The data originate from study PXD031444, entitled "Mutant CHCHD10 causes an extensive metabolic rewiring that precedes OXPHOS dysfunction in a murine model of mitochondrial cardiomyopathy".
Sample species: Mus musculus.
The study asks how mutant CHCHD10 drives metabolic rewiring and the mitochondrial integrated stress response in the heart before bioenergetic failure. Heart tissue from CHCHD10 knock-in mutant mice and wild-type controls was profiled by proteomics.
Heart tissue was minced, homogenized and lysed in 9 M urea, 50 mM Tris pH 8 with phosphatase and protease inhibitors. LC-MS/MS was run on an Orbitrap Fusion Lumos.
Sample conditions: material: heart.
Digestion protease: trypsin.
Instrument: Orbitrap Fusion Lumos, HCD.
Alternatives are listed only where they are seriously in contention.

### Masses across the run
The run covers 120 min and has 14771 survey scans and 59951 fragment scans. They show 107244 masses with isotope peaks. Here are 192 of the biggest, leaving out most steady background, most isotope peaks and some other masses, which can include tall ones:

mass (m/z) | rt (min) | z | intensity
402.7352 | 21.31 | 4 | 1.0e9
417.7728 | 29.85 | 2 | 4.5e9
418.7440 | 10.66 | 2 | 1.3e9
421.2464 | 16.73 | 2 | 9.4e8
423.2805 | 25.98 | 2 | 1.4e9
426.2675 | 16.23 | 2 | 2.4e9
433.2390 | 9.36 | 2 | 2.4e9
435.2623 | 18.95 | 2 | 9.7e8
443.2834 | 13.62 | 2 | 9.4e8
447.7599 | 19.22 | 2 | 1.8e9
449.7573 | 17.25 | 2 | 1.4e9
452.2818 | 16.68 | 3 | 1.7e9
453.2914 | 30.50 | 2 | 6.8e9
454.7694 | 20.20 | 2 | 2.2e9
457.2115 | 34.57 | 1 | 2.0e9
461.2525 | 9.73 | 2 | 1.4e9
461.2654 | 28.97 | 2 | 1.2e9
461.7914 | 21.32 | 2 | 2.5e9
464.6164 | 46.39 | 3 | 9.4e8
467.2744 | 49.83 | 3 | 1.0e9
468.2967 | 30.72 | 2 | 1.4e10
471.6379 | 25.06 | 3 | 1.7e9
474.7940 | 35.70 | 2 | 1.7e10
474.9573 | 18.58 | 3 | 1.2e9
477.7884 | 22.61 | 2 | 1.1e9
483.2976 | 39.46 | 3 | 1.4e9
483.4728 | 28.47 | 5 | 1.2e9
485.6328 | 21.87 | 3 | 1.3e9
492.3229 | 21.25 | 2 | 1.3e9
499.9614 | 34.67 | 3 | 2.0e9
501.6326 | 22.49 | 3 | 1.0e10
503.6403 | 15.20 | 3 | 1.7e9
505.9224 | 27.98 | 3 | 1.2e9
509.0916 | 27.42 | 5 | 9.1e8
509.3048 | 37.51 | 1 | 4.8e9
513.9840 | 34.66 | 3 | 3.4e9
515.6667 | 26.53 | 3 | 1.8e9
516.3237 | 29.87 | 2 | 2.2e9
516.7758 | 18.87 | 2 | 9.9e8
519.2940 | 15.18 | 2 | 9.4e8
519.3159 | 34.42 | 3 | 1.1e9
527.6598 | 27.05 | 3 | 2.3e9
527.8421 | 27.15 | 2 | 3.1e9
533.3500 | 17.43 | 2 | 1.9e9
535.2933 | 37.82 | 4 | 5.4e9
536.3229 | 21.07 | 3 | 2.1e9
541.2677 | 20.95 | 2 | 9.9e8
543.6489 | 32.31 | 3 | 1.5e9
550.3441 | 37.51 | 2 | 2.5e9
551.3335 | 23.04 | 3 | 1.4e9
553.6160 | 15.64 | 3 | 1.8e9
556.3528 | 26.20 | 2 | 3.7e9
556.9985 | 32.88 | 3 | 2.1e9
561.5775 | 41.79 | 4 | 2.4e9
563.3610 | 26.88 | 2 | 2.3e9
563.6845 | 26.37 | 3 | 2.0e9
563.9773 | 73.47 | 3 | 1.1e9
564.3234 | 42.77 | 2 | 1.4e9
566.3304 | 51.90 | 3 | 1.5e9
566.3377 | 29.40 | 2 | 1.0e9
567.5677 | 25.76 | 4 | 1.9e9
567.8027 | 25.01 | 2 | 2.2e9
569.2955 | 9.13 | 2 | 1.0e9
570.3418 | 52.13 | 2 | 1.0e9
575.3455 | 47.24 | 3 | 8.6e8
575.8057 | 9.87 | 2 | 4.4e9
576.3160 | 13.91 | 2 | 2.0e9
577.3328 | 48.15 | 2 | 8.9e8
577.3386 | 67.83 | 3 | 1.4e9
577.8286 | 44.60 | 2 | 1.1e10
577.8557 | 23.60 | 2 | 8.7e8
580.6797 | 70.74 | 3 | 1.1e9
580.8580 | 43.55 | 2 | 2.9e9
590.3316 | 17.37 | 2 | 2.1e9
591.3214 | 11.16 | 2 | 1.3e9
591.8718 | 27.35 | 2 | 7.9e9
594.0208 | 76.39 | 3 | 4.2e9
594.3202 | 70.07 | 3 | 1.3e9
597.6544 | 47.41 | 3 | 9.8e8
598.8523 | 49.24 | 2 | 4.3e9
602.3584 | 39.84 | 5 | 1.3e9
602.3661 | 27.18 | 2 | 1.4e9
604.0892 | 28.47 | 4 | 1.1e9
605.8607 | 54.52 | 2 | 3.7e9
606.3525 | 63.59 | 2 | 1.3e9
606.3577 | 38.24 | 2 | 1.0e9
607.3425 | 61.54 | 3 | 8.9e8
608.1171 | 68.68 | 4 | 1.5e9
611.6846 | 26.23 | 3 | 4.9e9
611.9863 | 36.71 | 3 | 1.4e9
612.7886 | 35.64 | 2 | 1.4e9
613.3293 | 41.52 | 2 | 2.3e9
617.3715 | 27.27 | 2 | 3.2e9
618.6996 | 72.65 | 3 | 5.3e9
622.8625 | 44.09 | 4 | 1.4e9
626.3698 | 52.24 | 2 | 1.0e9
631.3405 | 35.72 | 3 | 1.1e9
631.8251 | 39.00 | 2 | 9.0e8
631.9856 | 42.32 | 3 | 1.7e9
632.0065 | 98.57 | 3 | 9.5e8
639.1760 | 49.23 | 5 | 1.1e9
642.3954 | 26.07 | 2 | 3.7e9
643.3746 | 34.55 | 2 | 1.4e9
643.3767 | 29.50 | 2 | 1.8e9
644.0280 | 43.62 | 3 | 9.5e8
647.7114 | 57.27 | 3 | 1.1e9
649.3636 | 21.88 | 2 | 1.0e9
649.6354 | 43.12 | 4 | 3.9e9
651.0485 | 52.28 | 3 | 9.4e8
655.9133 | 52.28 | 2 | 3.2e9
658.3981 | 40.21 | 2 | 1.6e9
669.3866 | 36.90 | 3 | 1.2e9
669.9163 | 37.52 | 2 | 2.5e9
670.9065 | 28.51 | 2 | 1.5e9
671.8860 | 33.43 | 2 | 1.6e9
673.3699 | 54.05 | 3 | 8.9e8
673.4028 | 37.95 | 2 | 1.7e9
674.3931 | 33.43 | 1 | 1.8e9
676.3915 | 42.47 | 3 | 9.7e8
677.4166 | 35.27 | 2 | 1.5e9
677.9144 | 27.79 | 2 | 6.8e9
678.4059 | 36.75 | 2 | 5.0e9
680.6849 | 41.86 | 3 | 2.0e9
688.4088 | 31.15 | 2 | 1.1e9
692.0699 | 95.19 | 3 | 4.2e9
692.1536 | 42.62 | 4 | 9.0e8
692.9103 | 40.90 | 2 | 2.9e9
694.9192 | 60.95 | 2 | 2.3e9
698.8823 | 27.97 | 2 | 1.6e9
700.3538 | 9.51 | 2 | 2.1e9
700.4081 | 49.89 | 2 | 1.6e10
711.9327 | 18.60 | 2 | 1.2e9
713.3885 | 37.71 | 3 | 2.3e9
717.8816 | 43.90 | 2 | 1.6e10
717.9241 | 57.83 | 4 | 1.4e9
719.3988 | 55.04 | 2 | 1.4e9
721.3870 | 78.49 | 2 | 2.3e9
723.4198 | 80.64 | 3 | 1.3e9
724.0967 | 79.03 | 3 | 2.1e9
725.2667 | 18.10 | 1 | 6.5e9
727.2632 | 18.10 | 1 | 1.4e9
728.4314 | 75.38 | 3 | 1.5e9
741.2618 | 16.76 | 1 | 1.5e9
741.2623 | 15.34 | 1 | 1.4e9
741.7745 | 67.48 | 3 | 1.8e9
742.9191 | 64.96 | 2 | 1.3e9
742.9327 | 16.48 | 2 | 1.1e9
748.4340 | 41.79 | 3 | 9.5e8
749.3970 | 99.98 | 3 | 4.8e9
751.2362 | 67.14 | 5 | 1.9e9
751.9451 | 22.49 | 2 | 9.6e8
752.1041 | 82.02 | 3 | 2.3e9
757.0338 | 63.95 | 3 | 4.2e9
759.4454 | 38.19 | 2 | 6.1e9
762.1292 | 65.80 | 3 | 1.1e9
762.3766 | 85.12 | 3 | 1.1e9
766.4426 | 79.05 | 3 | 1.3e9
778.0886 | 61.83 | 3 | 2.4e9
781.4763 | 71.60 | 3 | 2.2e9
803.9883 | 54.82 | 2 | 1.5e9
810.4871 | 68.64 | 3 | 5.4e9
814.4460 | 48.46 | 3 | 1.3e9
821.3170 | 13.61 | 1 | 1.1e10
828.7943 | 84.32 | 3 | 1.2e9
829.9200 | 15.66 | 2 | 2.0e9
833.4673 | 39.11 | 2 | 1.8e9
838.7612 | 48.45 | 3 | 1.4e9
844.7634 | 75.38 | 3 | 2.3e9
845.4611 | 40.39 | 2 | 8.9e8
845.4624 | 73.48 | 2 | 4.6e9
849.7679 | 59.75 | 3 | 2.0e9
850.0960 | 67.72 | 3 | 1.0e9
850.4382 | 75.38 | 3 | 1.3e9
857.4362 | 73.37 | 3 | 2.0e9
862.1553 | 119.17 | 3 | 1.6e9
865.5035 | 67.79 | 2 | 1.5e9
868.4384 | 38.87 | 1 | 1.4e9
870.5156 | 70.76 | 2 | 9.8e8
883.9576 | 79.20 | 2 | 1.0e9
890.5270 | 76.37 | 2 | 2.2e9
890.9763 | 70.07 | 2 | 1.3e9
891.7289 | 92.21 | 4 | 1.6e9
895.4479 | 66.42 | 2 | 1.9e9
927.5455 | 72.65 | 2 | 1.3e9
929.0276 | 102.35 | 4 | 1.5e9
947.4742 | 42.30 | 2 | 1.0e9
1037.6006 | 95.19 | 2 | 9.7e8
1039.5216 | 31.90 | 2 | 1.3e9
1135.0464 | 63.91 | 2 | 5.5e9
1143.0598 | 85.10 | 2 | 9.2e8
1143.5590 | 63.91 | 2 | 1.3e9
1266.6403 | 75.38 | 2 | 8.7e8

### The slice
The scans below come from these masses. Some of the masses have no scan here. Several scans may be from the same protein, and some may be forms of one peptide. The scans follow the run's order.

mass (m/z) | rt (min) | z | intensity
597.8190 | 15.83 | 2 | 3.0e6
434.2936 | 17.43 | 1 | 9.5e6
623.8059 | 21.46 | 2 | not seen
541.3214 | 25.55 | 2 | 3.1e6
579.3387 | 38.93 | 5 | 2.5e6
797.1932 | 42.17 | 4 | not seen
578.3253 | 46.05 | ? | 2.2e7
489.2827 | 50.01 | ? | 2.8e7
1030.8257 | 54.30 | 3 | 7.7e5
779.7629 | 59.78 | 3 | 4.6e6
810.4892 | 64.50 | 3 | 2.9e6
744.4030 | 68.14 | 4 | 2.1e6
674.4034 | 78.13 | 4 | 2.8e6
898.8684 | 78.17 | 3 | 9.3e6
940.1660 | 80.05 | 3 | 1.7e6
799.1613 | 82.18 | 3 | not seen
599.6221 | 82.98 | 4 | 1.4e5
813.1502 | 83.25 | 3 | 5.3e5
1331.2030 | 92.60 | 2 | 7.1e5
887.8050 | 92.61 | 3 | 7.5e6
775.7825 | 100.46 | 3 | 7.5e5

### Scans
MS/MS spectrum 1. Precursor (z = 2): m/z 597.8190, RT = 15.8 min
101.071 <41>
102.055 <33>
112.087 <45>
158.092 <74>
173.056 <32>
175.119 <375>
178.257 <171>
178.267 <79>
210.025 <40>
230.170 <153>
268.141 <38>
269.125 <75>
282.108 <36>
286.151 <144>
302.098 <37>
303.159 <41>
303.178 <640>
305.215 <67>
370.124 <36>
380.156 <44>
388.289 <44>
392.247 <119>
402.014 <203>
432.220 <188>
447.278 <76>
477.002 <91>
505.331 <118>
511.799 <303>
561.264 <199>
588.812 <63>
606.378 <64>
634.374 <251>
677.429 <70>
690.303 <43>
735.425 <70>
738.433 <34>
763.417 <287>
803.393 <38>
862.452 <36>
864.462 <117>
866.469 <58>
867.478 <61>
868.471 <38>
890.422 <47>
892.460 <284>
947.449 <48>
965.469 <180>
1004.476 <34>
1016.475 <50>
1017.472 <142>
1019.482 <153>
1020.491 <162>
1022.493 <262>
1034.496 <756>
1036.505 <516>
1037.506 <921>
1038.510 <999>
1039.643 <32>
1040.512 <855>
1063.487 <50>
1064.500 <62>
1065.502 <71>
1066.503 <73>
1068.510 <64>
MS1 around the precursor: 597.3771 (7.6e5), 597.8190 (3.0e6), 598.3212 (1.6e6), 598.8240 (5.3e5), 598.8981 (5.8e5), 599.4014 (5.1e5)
Ion assignments:
175.119	y1
303.178	y2
432.220	y3
561.264	y4
690.303	y5
803.393	y6
392.247	b1
505.331	b2
634.374	b3
763.417	b4
892.460	b5
158.092	y1-NH3
286.151	y2-NH3
606.378	a3
735.425	a4
864.462	a5
588.812	p-H2O 2+
101.071	immonium Q
102.055	immonium E
112.087	immonium R-NH3
305.215	intact tag
Suggested sequence: (+304.21)-SLEEEQR 0.99
Source protein: Rho guanine nucleotide exchange factor 7 (Arhgef7, Q9ES28)

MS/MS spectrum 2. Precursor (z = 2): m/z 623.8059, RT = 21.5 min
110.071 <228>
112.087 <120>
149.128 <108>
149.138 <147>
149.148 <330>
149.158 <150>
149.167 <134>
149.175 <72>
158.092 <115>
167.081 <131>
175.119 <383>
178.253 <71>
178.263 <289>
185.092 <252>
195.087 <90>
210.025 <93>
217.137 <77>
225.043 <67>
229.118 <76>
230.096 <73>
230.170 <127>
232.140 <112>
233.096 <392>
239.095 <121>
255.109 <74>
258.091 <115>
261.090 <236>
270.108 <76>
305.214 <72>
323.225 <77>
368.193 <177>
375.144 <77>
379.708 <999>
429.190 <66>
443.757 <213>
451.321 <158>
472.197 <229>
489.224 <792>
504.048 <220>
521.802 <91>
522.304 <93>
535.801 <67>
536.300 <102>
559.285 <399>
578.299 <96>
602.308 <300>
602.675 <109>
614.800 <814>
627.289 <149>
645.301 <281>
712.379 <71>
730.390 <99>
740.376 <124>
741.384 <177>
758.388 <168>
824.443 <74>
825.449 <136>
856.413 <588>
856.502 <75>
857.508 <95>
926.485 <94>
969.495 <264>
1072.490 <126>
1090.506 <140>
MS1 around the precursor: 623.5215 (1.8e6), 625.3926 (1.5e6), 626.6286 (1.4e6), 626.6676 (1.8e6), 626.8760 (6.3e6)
Ion assignments:
175.119	y1
232.140	y2
489.224	y4
602.308	y5
379.708	y6 2+
559.285	y9 2+
261.090	b2
645.301	b5
758.388	b6
1072.490	b9
158.092	y1-NH3
375.144	y3-NH3
472.197	y4-NH3
741.384	y6-NH3
856.413	y7-NH3
969.495	y8-NH3
627.289	b5-H2O
740.376	b6-H2O
233.096	a2
730.390	a6
614.800	p-H2O 2+
229.118	internal-ID
230.096	internal-PC(+57.02)-CO
258.091	internal-PC(+57.02)
112.087	immonium R-NH3
Suggested sequence: EMIDRIPC(+57.02)GR 0.99
Source protein: 2,4-dienoyl-CoA reductase [(3E)-enoyl-CoA-producing], mitochondrial (Decr1, Q9CQ62)

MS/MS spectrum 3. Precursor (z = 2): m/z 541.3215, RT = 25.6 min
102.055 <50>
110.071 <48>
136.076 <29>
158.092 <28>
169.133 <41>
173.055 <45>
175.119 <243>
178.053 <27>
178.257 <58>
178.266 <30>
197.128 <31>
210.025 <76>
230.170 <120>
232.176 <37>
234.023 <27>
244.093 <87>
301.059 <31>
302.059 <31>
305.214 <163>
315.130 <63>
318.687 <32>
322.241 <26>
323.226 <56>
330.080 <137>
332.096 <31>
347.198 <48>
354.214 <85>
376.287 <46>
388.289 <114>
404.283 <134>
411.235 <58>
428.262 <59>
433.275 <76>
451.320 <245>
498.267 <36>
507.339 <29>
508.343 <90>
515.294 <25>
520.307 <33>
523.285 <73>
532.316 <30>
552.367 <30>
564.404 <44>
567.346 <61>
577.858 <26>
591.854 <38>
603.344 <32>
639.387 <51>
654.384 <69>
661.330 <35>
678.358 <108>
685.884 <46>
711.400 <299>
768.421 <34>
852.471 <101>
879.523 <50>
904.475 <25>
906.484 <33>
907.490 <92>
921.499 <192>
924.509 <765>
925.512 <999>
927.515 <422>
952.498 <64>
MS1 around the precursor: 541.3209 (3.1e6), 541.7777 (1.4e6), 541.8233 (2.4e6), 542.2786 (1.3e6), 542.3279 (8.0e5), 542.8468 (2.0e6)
Ion assignments:
175.119	y1
428.262	y4
515.294	y5
678.358	y6
404.283	b1
567.346	b2
654.384	b3
711.400	b4
158.092	y1-NH3
354.214	y3-NH3
411.235	y4-NH3
498.267	y5-NH3
661.330	y6-NH3
376.287	a1
532.316	p-H2O 2+
136.076	immonium Y
305.214	intact tag
Suggested sequence: (+304.21)-VYSGPVR 0.99
Source protein: Protein mono-ADP-ribosyltransferase PARP3 (Parp3, Q3ULW8)

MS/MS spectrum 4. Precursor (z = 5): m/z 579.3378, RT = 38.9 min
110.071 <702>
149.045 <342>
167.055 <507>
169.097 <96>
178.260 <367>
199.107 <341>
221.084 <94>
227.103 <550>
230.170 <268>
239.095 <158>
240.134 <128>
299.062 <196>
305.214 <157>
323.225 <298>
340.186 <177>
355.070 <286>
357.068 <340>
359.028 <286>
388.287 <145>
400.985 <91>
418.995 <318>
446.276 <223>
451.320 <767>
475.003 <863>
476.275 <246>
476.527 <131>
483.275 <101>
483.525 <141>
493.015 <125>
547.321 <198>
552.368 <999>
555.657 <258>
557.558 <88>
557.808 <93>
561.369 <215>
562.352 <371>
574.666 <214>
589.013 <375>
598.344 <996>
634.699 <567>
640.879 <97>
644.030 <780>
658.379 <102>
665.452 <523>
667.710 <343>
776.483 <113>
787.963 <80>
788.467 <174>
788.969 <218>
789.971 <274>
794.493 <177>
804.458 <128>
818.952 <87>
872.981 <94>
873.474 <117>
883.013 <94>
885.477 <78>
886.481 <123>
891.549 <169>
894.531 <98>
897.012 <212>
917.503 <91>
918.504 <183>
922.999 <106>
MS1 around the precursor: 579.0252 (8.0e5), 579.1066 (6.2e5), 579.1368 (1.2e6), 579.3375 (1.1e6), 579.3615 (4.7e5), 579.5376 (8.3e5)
Ion assignments:
451.320	y1
552.368	y2
665.452	y3
794.493	y4
891.549	y5
446.276	y5 2+
640.879	b6 2+
555.657	b9 3+
574.666	b10 3+
897.012	b11 2+
598.344	b11 3+
644.030	b12 3+
667.710	b13 3+
776.483	y4-H2O
340.186	internal-PEL
110.071	immonium H
305.214	intact tag
Suggested sequence: (+304.21)-NSQK(+304.21)VDRLDGAHAPELTK(+304.21) isolated at M+1 0.99
Source protein: Glutaredoxin-3 (Glrx3, Q9CQM9)

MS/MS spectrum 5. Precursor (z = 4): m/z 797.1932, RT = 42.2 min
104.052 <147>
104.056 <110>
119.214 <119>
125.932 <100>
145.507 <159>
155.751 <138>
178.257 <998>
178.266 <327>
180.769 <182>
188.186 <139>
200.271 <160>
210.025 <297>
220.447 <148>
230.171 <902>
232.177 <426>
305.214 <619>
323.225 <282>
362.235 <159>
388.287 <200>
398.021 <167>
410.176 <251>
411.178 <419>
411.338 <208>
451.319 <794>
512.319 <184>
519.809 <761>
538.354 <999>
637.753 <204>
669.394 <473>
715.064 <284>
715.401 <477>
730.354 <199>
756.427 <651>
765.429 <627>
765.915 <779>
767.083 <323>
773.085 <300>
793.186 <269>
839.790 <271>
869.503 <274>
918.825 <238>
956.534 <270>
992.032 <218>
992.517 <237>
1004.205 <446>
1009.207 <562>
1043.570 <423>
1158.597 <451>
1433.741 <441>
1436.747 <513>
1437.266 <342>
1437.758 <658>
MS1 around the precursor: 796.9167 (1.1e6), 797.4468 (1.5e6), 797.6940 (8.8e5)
Ion assignments:
451.319	y1
538.354	y2
669.394	y3
756.427	y4
869.503	y5
956.534	y6
1043.570	y7
1158.597	y8
362.235	b1
519.809	b4 2+
715.064	b11 3+
773.085	b13 3+
839.790	b15 3+
104.052	immonium M
305.214	intact tag
715.401	b11 3+ iso1
Suggested sequence: (+304.21)-GK(+304.21)EDISQNK(+304.21)DDSSLSMSK(+304.21) 0.99
Source protein: Oxysterol-binding protein-related protein 8 (Osbpl8, B9EJ86)

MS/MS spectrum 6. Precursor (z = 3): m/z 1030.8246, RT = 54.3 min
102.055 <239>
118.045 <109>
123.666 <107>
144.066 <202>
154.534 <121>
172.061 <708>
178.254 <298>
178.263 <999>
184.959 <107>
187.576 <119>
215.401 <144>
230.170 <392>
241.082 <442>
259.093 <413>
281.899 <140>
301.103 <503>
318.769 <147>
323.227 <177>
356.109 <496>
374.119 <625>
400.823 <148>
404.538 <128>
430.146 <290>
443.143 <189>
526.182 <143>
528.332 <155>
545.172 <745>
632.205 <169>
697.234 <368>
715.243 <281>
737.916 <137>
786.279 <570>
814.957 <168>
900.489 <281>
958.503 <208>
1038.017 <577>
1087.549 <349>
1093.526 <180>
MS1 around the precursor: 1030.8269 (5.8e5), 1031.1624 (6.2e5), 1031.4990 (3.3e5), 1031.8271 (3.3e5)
Ion assignments: none
Suggested sequence: unknown

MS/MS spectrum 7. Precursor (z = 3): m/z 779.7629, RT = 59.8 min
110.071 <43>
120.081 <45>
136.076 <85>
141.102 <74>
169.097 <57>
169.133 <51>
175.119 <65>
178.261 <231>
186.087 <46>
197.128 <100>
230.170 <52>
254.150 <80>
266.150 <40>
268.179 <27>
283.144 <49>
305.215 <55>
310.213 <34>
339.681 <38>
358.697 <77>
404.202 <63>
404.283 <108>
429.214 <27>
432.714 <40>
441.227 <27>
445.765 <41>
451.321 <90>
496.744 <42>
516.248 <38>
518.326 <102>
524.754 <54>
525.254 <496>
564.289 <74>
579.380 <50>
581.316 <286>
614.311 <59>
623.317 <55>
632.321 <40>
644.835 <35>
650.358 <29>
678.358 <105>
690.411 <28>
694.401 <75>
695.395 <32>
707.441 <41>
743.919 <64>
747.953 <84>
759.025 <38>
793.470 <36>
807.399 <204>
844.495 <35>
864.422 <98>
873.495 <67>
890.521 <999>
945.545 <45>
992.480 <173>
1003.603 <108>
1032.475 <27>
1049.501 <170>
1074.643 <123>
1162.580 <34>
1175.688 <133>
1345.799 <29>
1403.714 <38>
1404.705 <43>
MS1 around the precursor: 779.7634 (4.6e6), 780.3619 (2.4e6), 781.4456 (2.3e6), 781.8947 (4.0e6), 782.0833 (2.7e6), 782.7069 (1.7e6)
Ion assignments:
175.119	y1
581.316	y5
694.401	y6
793.470	y7
890.521	y8
445.765	y8 2+
1003.603	y9
1074.643	y10
1175.688	y11
1345.799	y13
404.283	b1
518.326	b2
678.358	b3
807.399	b4
864.422	b5
992.480	b6
1049.501	b7
1162.580	b8
564.289	y5-NH3
873.495	y8-NH3
1032.475	b7-NH3
650.358	a3
141.102	internal-PA-CO
169.097	internal-PA
169.133	internal-PV-CO
186.087	internal-GQ
197.128	internal-PV
310.213	internal-LPV
110.071	immonium H
305.215	intact tag
Suggested sequence: (+304.21)-VNC(+57.02)EGQGLTALPVIPAHTR 0.99
Source protein: Platelet glycoprotein IX (Gp9, O88186)

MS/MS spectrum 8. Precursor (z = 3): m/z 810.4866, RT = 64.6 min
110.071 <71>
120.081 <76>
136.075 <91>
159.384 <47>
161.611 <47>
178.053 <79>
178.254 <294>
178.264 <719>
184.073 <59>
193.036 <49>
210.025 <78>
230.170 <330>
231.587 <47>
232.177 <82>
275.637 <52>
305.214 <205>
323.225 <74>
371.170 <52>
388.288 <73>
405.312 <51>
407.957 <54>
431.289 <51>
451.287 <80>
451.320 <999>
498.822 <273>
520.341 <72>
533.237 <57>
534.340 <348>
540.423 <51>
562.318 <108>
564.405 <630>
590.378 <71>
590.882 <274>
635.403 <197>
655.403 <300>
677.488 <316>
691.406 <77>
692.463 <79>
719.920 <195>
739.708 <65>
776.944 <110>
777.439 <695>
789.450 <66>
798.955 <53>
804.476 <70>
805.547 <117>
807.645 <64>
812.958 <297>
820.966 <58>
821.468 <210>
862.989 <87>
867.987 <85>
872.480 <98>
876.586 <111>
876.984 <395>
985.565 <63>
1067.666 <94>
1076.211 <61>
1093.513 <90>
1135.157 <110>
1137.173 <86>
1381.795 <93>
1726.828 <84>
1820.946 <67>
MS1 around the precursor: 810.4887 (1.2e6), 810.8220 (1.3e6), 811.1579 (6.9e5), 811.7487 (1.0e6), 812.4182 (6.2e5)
Ion assignments:
451.320	y1
564.405	y2
677.488	y3
805.547	y4
876.586	y5
498.822	b4 2+
1067.666	b5
534.340	b5 2+
590.882	b6 2+
655.403	b7 2+
719.920	b8 2+
777.439	b9 2+
812.958	b10 2+
876.984	b11 2+
867.987	b11-H2O 2+
804.476	p-H2O 3+
305.214	intact tag
Suggested sequence: (+304.21)-K(+304.21)STAALEEDAQILK(+304.21) 0.99
Source protein: Rho guanine nucleotide exchange factor 7 (Arhgef7, Q9ES28) (or a close relative)

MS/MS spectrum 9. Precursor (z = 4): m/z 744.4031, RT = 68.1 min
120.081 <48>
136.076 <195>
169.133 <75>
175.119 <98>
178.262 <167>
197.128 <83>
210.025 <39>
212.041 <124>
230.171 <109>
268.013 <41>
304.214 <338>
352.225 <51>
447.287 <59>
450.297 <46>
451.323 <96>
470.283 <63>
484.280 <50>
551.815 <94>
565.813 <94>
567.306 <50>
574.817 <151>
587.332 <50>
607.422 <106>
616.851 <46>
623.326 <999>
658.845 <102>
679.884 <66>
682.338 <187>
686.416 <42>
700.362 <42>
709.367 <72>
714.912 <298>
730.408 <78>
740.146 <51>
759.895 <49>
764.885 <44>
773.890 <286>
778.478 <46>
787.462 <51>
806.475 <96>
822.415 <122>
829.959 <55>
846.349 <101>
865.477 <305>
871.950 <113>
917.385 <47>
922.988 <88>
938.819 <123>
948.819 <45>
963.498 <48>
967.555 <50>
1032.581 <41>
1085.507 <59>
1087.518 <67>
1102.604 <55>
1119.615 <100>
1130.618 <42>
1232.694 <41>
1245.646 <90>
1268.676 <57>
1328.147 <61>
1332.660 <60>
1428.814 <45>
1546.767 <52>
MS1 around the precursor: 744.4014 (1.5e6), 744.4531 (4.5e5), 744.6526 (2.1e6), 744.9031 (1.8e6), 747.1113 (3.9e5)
Ion assignments:
175.119	y1
607.422	y2
304.214	y2 2+
1032.581	y5
1119.615	y6
1232.694	y7
616.851	y7 2+
1428.814	y9
714.912	y9 2+
829.959	y11 2+
865.477	y12 2+
922.988	y13 2+
352.225	b3 2+
967.555	b5
484.280	b5 2+
1130.618	b6
565.813	b6 2+
1245.646	b7
623.326	b7 2+
658.845	b8 2+
709.367	b9 2+
1546.767	b10
773.890	b10 2+
822.415	b11 2+
871.950	b12 2+
686.416	b3-NH3
787.462	b4-NH3
700.362	b9-H2O 2+
764.885	b10-H2O 2+
963.498	b14-NH3 2+
740.146	p-NH3 4+
169.133	internal-PV-CO
197.128	internal-PV
120.081	immonium F
136.076	immonium Y
Suggested sequence: (+304.21)-RLETYYN(+0.98)ATEPVISFYDK(+304.21)R 0.99
Source protein: Adenylate kinase isoenzyme 1 (Ak1, Q9R0Y5)

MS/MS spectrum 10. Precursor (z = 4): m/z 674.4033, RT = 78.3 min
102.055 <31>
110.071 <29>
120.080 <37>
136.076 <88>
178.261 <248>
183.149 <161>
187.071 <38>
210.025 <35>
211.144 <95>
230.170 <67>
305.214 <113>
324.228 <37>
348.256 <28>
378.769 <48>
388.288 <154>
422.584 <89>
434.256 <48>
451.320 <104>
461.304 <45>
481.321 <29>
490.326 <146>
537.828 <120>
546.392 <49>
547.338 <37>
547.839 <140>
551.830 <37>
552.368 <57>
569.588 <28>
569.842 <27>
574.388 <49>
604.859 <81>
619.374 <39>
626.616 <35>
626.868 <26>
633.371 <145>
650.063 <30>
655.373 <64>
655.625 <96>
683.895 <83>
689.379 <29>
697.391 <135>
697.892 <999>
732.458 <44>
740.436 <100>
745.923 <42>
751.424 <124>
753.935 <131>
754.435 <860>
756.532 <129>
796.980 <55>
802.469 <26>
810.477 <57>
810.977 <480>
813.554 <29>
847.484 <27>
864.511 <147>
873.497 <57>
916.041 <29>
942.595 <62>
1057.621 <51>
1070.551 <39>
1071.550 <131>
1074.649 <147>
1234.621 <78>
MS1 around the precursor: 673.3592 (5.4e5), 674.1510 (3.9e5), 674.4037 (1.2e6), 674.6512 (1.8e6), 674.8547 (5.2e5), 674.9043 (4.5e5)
Ion assignments:
751.424	y4
864.511	y5
1074.649	y7
537.828	y7 2+
434.256	b1
547.338	b2
490.326	b3 2+
547.839	b4 2+
604.859	b5 2+
633.371	b6 2+
697.892	b7 2+
754.435	b8 2+
810.977	b9 2+
916.041	b11 2+
847.484	y5-NH3
1057.621	y7-NH3
481.321	b3-H2O 2+
689.379	b7-NH3 2+
745.923	b8-NH3 2+
802.469	b9-NH3 2+
183.149	internal-LP-CO
187.071	internal-GE
211.144	internal-LP
324.228	internal-LLP
546.392	internal-LK(+304.21)
619.374	internal-K(+304.21)GE
732.458	internal-LK(+304.21)GE
756.532	internal-PILK(+304.21)
813.554	internal-PILK(+304.21)G
942.595	internal-PILK(+304.21)GE
102.055	immonium E
305.214	intact tag
Suggested sequence: (+304.21)-ELK(+304.21)DNGELLPILK(+304.21)GEN 0.99
Source protein: Glutaredoxin-3 (Glrx3, Q9CQM9)

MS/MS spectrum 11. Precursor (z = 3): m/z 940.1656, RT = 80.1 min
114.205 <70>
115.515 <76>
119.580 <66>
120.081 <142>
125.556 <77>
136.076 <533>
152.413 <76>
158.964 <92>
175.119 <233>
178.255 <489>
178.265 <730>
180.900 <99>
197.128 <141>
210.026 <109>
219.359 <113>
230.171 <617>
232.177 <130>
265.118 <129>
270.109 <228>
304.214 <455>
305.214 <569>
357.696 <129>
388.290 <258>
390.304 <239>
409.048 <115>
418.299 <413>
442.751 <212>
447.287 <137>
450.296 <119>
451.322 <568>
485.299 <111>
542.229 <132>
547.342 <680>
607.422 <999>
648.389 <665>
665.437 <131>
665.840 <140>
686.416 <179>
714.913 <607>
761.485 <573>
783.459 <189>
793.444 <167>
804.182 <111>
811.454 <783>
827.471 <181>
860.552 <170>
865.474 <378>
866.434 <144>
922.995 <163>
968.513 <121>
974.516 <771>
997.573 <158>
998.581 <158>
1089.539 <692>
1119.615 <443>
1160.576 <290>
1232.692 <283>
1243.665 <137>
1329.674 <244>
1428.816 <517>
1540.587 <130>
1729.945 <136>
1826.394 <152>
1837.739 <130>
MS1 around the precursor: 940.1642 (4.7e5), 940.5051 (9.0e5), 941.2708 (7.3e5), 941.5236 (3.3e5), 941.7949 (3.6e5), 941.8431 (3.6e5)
Compared with scan 9, this peptide measures about 156.11 Da lighter. The peaks in common include scan 9's y2, y2 2+, y6, y7, y9, y9 2+, y12 2+ and y13 2+. Moved by the same mass: that scan's b5 to 811.454 (b4 here), b6 to 974.516 (b5 here), b7 to 1089.539 (b6 here).
Ion assignments:
175.119	y1
607.422	y2
304.214	y2 2+
1119.615	y6
1232.692	y7
1428.816	y9
714.913	y9 2+
1729.945	y12
865.474	y12 2+
922.995	y13 2+
418.299	b1
547.342	b2
648.389	b3
811.454	b4
974.516	b5
1089.539	b6
1160.576	b7
793.444	b4-H2O
390.304	a1
783.459	a4
197.128	internal-PV
265.118	internal-TY
120.081	immonium F
136.076	immonium Y
305.214	intact tag
Suggested sequence: (+304.21)-LETYYN(+0.98)ATEPVISFYDK(+304.21)R 0.99
Source protein: Adenylate kinase isoenzyme 1 (Ak1, Q9R0Y5)

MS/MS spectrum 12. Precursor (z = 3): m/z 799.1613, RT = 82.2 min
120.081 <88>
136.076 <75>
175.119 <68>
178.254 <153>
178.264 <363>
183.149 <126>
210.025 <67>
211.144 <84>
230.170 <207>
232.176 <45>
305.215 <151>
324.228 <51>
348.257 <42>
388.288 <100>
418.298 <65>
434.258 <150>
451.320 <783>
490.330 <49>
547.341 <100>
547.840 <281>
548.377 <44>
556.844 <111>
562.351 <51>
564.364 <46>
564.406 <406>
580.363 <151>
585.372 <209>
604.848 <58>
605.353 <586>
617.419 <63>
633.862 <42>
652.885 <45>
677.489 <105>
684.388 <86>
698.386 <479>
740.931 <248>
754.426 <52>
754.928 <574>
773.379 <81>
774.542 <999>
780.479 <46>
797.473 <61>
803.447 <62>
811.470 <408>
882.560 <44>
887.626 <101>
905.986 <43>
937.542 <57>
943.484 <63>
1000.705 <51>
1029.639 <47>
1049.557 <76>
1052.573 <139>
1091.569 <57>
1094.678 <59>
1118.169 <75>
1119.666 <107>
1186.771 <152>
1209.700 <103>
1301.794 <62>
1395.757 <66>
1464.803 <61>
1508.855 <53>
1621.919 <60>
Relative to scan 10, this peptide measures about 299.12 Da lighter. The peaks in common include that scan's b1, b2, b3 2+ and b4 2+.
Ion assignments:
451.320	y1
564.406	y2
677.489	y3
774.542	y4
887.626	y5
1000.705	y6
1186.771	y8
1301.794	y9
434.258	b1
547.341	b2
490.330	b3 2+
1094.678	b4
547.840	b4 2+
1209.700	b5
605.353	b5 2+
633.862	b6 2+
1395.757	b7
698.386	b7 2+
1508.855	b8
754.928	b8 2+
1621.919	b9
811.470	b9 2+
183.149	internal-LP-CO
211.144	internal-LP
324.228	internal-LLP
305.215	intact tag
Suggested sequence: (+304.21)-ELK(+304.21)DN(+0.98)GELLPILK(+304.21) 0.99
Source protein: Glutaredoxin-3 (Glrx3, Q9CQM9)

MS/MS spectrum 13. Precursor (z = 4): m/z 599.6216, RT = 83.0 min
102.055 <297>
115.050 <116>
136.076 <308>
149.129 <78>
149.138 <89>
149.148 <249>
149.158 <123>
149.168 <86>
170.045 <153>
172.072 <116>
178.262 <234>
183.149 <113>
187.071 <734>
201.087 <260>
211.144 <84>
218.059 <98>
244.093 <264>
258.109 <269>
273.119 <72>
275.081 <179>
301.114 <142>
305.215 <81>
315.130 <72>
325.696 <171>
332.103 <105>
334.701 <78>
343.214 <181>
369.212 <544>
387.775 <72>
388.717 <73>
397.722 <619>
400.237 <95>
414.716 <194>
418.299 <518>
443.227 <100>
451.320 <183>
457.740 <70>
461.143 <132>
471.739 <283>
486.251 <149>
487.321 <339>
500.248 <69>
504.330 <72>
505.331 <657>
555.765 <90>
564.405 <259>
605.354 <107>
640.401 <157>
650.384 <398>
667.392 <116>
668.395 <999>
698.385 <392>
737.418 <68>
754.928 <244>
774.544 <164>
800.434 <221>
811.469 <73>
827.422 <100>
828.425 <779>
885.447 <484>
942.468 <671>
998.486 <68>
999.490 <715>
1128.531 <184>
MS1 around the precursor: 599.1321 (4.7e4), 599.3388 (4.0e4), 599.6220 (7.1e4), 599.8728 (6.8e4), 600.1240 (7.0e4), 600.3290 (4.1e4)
Same neutral mass as scan 12, at another charge. The peaks in common include scan 12's b5 2+, b7 2+, b8 2+, b9 2+, y1, y2 and y4.
Ion assignments:
451.320	y1
564.405	y2
774.544	y4
387.775	y4 2+
605.354	b5 2+
698.385	b7 2+
754.928	b8 2+
811.469	b9 2+
102.055	immonium E
305.215	intact tag
Suggested sequence: (+304.21)-ELK(+304.21)DN(+0.98)GELLPILK(+304.21) 0.70
Source protein: Glutaredoxin-3 (Glrx3, Q9CQM9), if the peptide is right

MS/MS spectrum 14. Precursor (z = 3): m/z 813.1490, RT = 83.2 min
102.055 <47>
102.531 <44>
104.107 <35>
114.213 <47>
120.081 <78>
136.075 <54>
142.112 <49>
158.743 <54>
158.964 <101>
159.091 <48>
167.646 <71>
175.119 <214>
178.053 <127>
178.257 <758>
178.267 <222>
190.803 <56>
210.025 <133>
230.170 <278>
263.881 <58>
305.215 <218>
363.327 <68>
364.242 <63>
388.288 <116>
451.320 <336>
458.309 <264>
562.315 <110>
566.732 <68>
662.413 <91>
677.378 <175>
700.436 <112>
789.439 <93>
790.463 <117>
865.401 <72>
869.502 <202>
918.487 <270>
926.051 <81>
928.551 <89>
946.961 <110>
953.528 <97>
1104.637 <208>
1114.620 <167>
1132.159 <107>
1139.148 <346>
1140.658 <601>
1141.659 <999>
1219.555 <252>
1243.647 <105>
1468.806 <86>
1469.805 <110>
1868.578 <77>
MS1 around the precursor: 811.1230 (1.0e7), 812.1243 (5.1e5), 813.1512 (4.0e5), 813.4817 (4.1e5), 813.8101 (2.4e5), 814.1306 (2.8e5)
Ion assignments:
175.119	y1
458.309	y4
700.436	y6
928.551	y8
1114.620	y9
1243.647	y10
953.528	y13 2+
662.413	b6 2+
869.502	b9 2+
926.051	b10 2+
1132.159	b14 2+
102.055	immonium E
159.091	immonium W
305.215	intact tag
Suggested sequence: K(+304.21)VTK(+304.21)EEWDIIEGLIR 0.55; else (+304.21)-KVTK(+304.21)EEWDIIEGLIR 0.40
Source protein: 2,4-dienoyl-CoA reductase [(3E)-enoyl-CoA-producing], mitochondrial (Decr1, Q9CQ62)

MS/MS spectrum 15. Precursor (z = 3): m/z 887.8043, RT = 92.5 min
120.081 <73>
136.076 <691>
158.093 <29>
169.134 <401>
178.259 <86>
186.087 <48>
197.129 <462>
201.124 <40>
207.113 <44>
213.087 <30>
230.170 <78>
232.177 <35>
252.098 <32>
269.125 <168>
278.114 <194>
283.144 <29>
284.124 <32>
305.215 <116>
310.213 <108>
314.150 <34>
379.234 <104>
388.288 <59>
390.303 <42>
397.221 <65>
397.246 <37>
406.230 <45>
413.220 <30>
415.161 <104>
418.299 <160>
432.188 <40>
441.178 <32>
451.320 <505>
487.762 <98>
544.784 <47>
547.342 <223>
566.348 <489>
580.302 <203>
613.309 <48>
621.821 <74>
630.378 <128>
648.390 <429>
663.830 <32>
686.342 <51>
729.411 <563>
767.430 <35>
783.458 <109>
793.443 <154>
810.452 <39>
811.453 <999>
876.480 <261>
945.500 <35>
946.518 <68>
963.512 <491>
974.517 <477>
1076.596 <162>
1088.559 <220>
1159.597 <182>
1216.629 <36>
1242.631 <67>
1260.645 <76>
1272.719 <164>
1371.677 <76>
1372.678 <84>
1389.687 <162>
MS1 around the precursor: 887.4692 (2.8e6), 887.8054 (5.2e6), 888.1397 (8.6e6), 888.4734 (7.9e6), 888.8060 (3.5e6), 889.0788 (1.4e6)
Against scan 11, the neutral mass is about 157.08 Da lighter. Recurring here: that scan's b1, b2, b3, b4 and b5.
Ion assignments:
451.320	y1
566.348	y2
729.411	y3
876.480	y4
963.512	y5
1076.596	y6
1272.719	y8
418.299	b1
547.342	b2
648.390	b3
811.453	b4
974.517	b5
1088.559	b6
1159.597	b7
1260.645	b8
1389.687	b9
945.500	y5-H2O
630.378	b3-H2O
793.443	b4-H2O
1242.631	b8-H2O
1371.677	b9-H2O
390.303	a1
783.458	a4
946.518	a5
158.093	internal-NA-CO
169.134	internal-PV-CO
186.087	internal-NA
197.129	internal-PV
201.124	internal-IS
278.114	internal-YN
310.213	internal-PVI
397.246	internal-PVIS
441.178	internal-YYN
120.081	immonium F
136.076	immonium Y
305.215	intact tag
1372.678	b9-H2O iso1
Suggested sequence: (+304.21)-LETYYNATEPVISFYDK(+304.21) 0.99
Source protein: Adenylate kinase isoenzyme 1 (Ak1, Q9R0Y5)

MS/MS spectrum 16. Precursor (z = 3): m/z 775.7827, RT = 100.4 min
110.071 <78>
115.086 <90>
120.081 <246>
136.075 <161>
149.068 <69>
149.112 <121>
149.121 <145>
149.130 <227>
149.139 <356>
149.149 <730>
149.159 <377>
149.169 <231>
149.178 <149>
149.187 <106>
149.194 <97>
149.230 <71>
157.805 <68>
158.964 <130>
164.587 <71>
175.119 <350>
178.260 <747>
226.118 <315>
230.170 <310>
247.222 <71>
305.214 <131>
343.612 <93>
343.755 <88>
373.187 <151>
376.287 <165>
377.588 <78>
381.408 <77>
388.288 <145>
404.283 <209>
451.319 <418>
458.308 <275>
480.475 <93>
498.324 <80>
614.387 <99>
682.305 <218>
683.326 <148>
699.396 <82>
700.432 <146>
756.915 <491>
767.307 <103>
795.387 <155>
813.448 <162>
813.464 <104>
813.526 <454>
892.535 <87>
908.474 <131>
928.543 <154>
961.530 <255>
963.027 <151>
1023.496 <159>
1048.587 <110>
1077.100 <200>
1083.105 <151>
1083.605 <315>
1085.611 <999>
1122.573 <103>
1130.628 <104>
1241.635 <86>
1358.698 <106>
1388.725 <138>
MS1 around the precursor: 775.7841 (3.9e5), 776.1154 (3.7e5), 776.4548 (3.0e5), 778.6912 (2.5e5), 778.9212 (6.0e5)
Ion assignments:
175.119	y1
458.308	y4
700.432	y6
813.526	y7
928.543	y8
1130.628	y9
1388.725	y11
961.530	y13 2+
404.283	b1
699.396	b6 2+
756.915	b7 2+
813.448	b8 2+
963.027	b11 2+
1241.635	y10-H2O
376.287	a1
305.214	intact tag
Suggested sequence: (+304.21)-VTK(+304.21)EEW(+15.99)DIIEGLIR 0.90
Source protein: 2,4-dienoyl-CoA reductase [(3E)-enoyl-CoA-producing], mitochondrial (Decr1, Q9CQ62)

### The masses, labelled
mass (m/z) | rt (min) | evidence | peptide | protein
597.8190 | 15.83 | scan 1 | (+304.21)-SLEEEQR | Arhgef7
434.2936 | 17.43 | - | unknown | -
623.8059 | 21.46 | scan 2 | EMIDRIPC(+57.02)GR | Decr1
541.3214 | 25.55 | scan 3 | (+304.21)-VYSGPVR | Parp3
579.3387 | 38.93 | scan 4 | (+304.21)-NSQK(+304.21)VDRLDGAHAPELTK(+304.21) isolated at M+1 | Glrx3
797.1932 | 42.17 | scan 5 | (+304.21)-GK(+304.21)EDISQNK(+304.21)DDSSLSMSK(+304.21) | Osbpl8
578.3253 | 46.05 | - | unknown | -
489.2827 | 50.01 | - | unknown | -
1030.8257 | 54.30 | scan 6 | unknown | -
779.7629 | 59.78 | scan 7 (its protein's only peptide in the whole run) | (+304.21)-VNC(+57.02)EGQGLTALPVIPAHTR | Gp9 (rests on one peptide)
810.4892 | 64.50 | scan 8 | (+304.21)-K(+304.21)STAALEEDAQILK(+304.21) | Arhgef7 (or a close relative)
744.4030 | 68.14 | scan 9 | (+304.21)-RLETYYN(+0.98)ATEPVISFYDK(+304.21)R | Ak1
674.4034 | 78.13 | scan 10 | (+304.21)-ELK(+304.21)DNGELLPILK(+304.21)GEN | Glrx3
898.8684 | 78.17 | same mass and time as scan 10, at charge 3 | (+304.21)-ELK(+304.21)DNGELLPILK(+304.21)GEN | Glrx3
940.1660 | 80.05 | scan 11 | (+304.21)-LETYYN(+0.98)ATEPVISFYDK(+304.21)R | Ak1
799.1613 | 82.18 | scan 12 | (+304.21)-ELK(+304.21)DN(+0.98)GELLPILK(+304.21) | Glrx3
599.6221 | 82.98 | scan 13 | (+304.21)-ELK(+304.21)DN(+0.98)GELLPILK(+304.21) (uncertain) | Glrx3, if the peptide is right
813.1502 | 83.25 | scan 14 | K(+304.21)VTK(+304.21)EEWDIIEGLIR (site uncertain) | Decr1
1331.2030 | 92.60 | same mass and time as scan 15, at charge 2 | (+304.21)-LETYYNATEPVISFYDK(+304.21) | Ak1
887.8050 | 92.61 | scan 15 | (+304.21)-LETYYNATEPVISFYDK(+304.21) | Ak1
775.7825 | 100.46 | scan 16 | (+304.21)-VTK(+304.21)EEW(+15.99)DIIEGLIR | Decr1

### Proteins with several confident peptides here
- Scans 1 and 8: 2 peptides of Rho guanine nucleotide exchange factor 7 (Arhgef7, Q9ES28). These scans cover residues 681-694 and 830-836 of its 862 residues. 1 of the peptides could also come from a close relative.
- Scans 2, 14 and 16: 3 peptides of 2,4-dienoyl-CoA reductase [(3E)-enoyl-CoA-producing], mitochondrial (Decr1, Q9CQ62). These scans cover residues 261-270 and 316-330 of its 335 residues.
- Scans 4, 10 and 12: 3 peptides of Glutaredoxin-3 (Glrx3, Q9CQM9). These scans cover residues 95-112 and 322-337 of its 337 residues. Scan 13 may belong here too.
- Scans 9, 11 and 15: 3 peptides of Adenylate kinase isoenzyme 1 (Ak1, Q9R0Y5). These scans cover residues 149-167 of its 194 residues.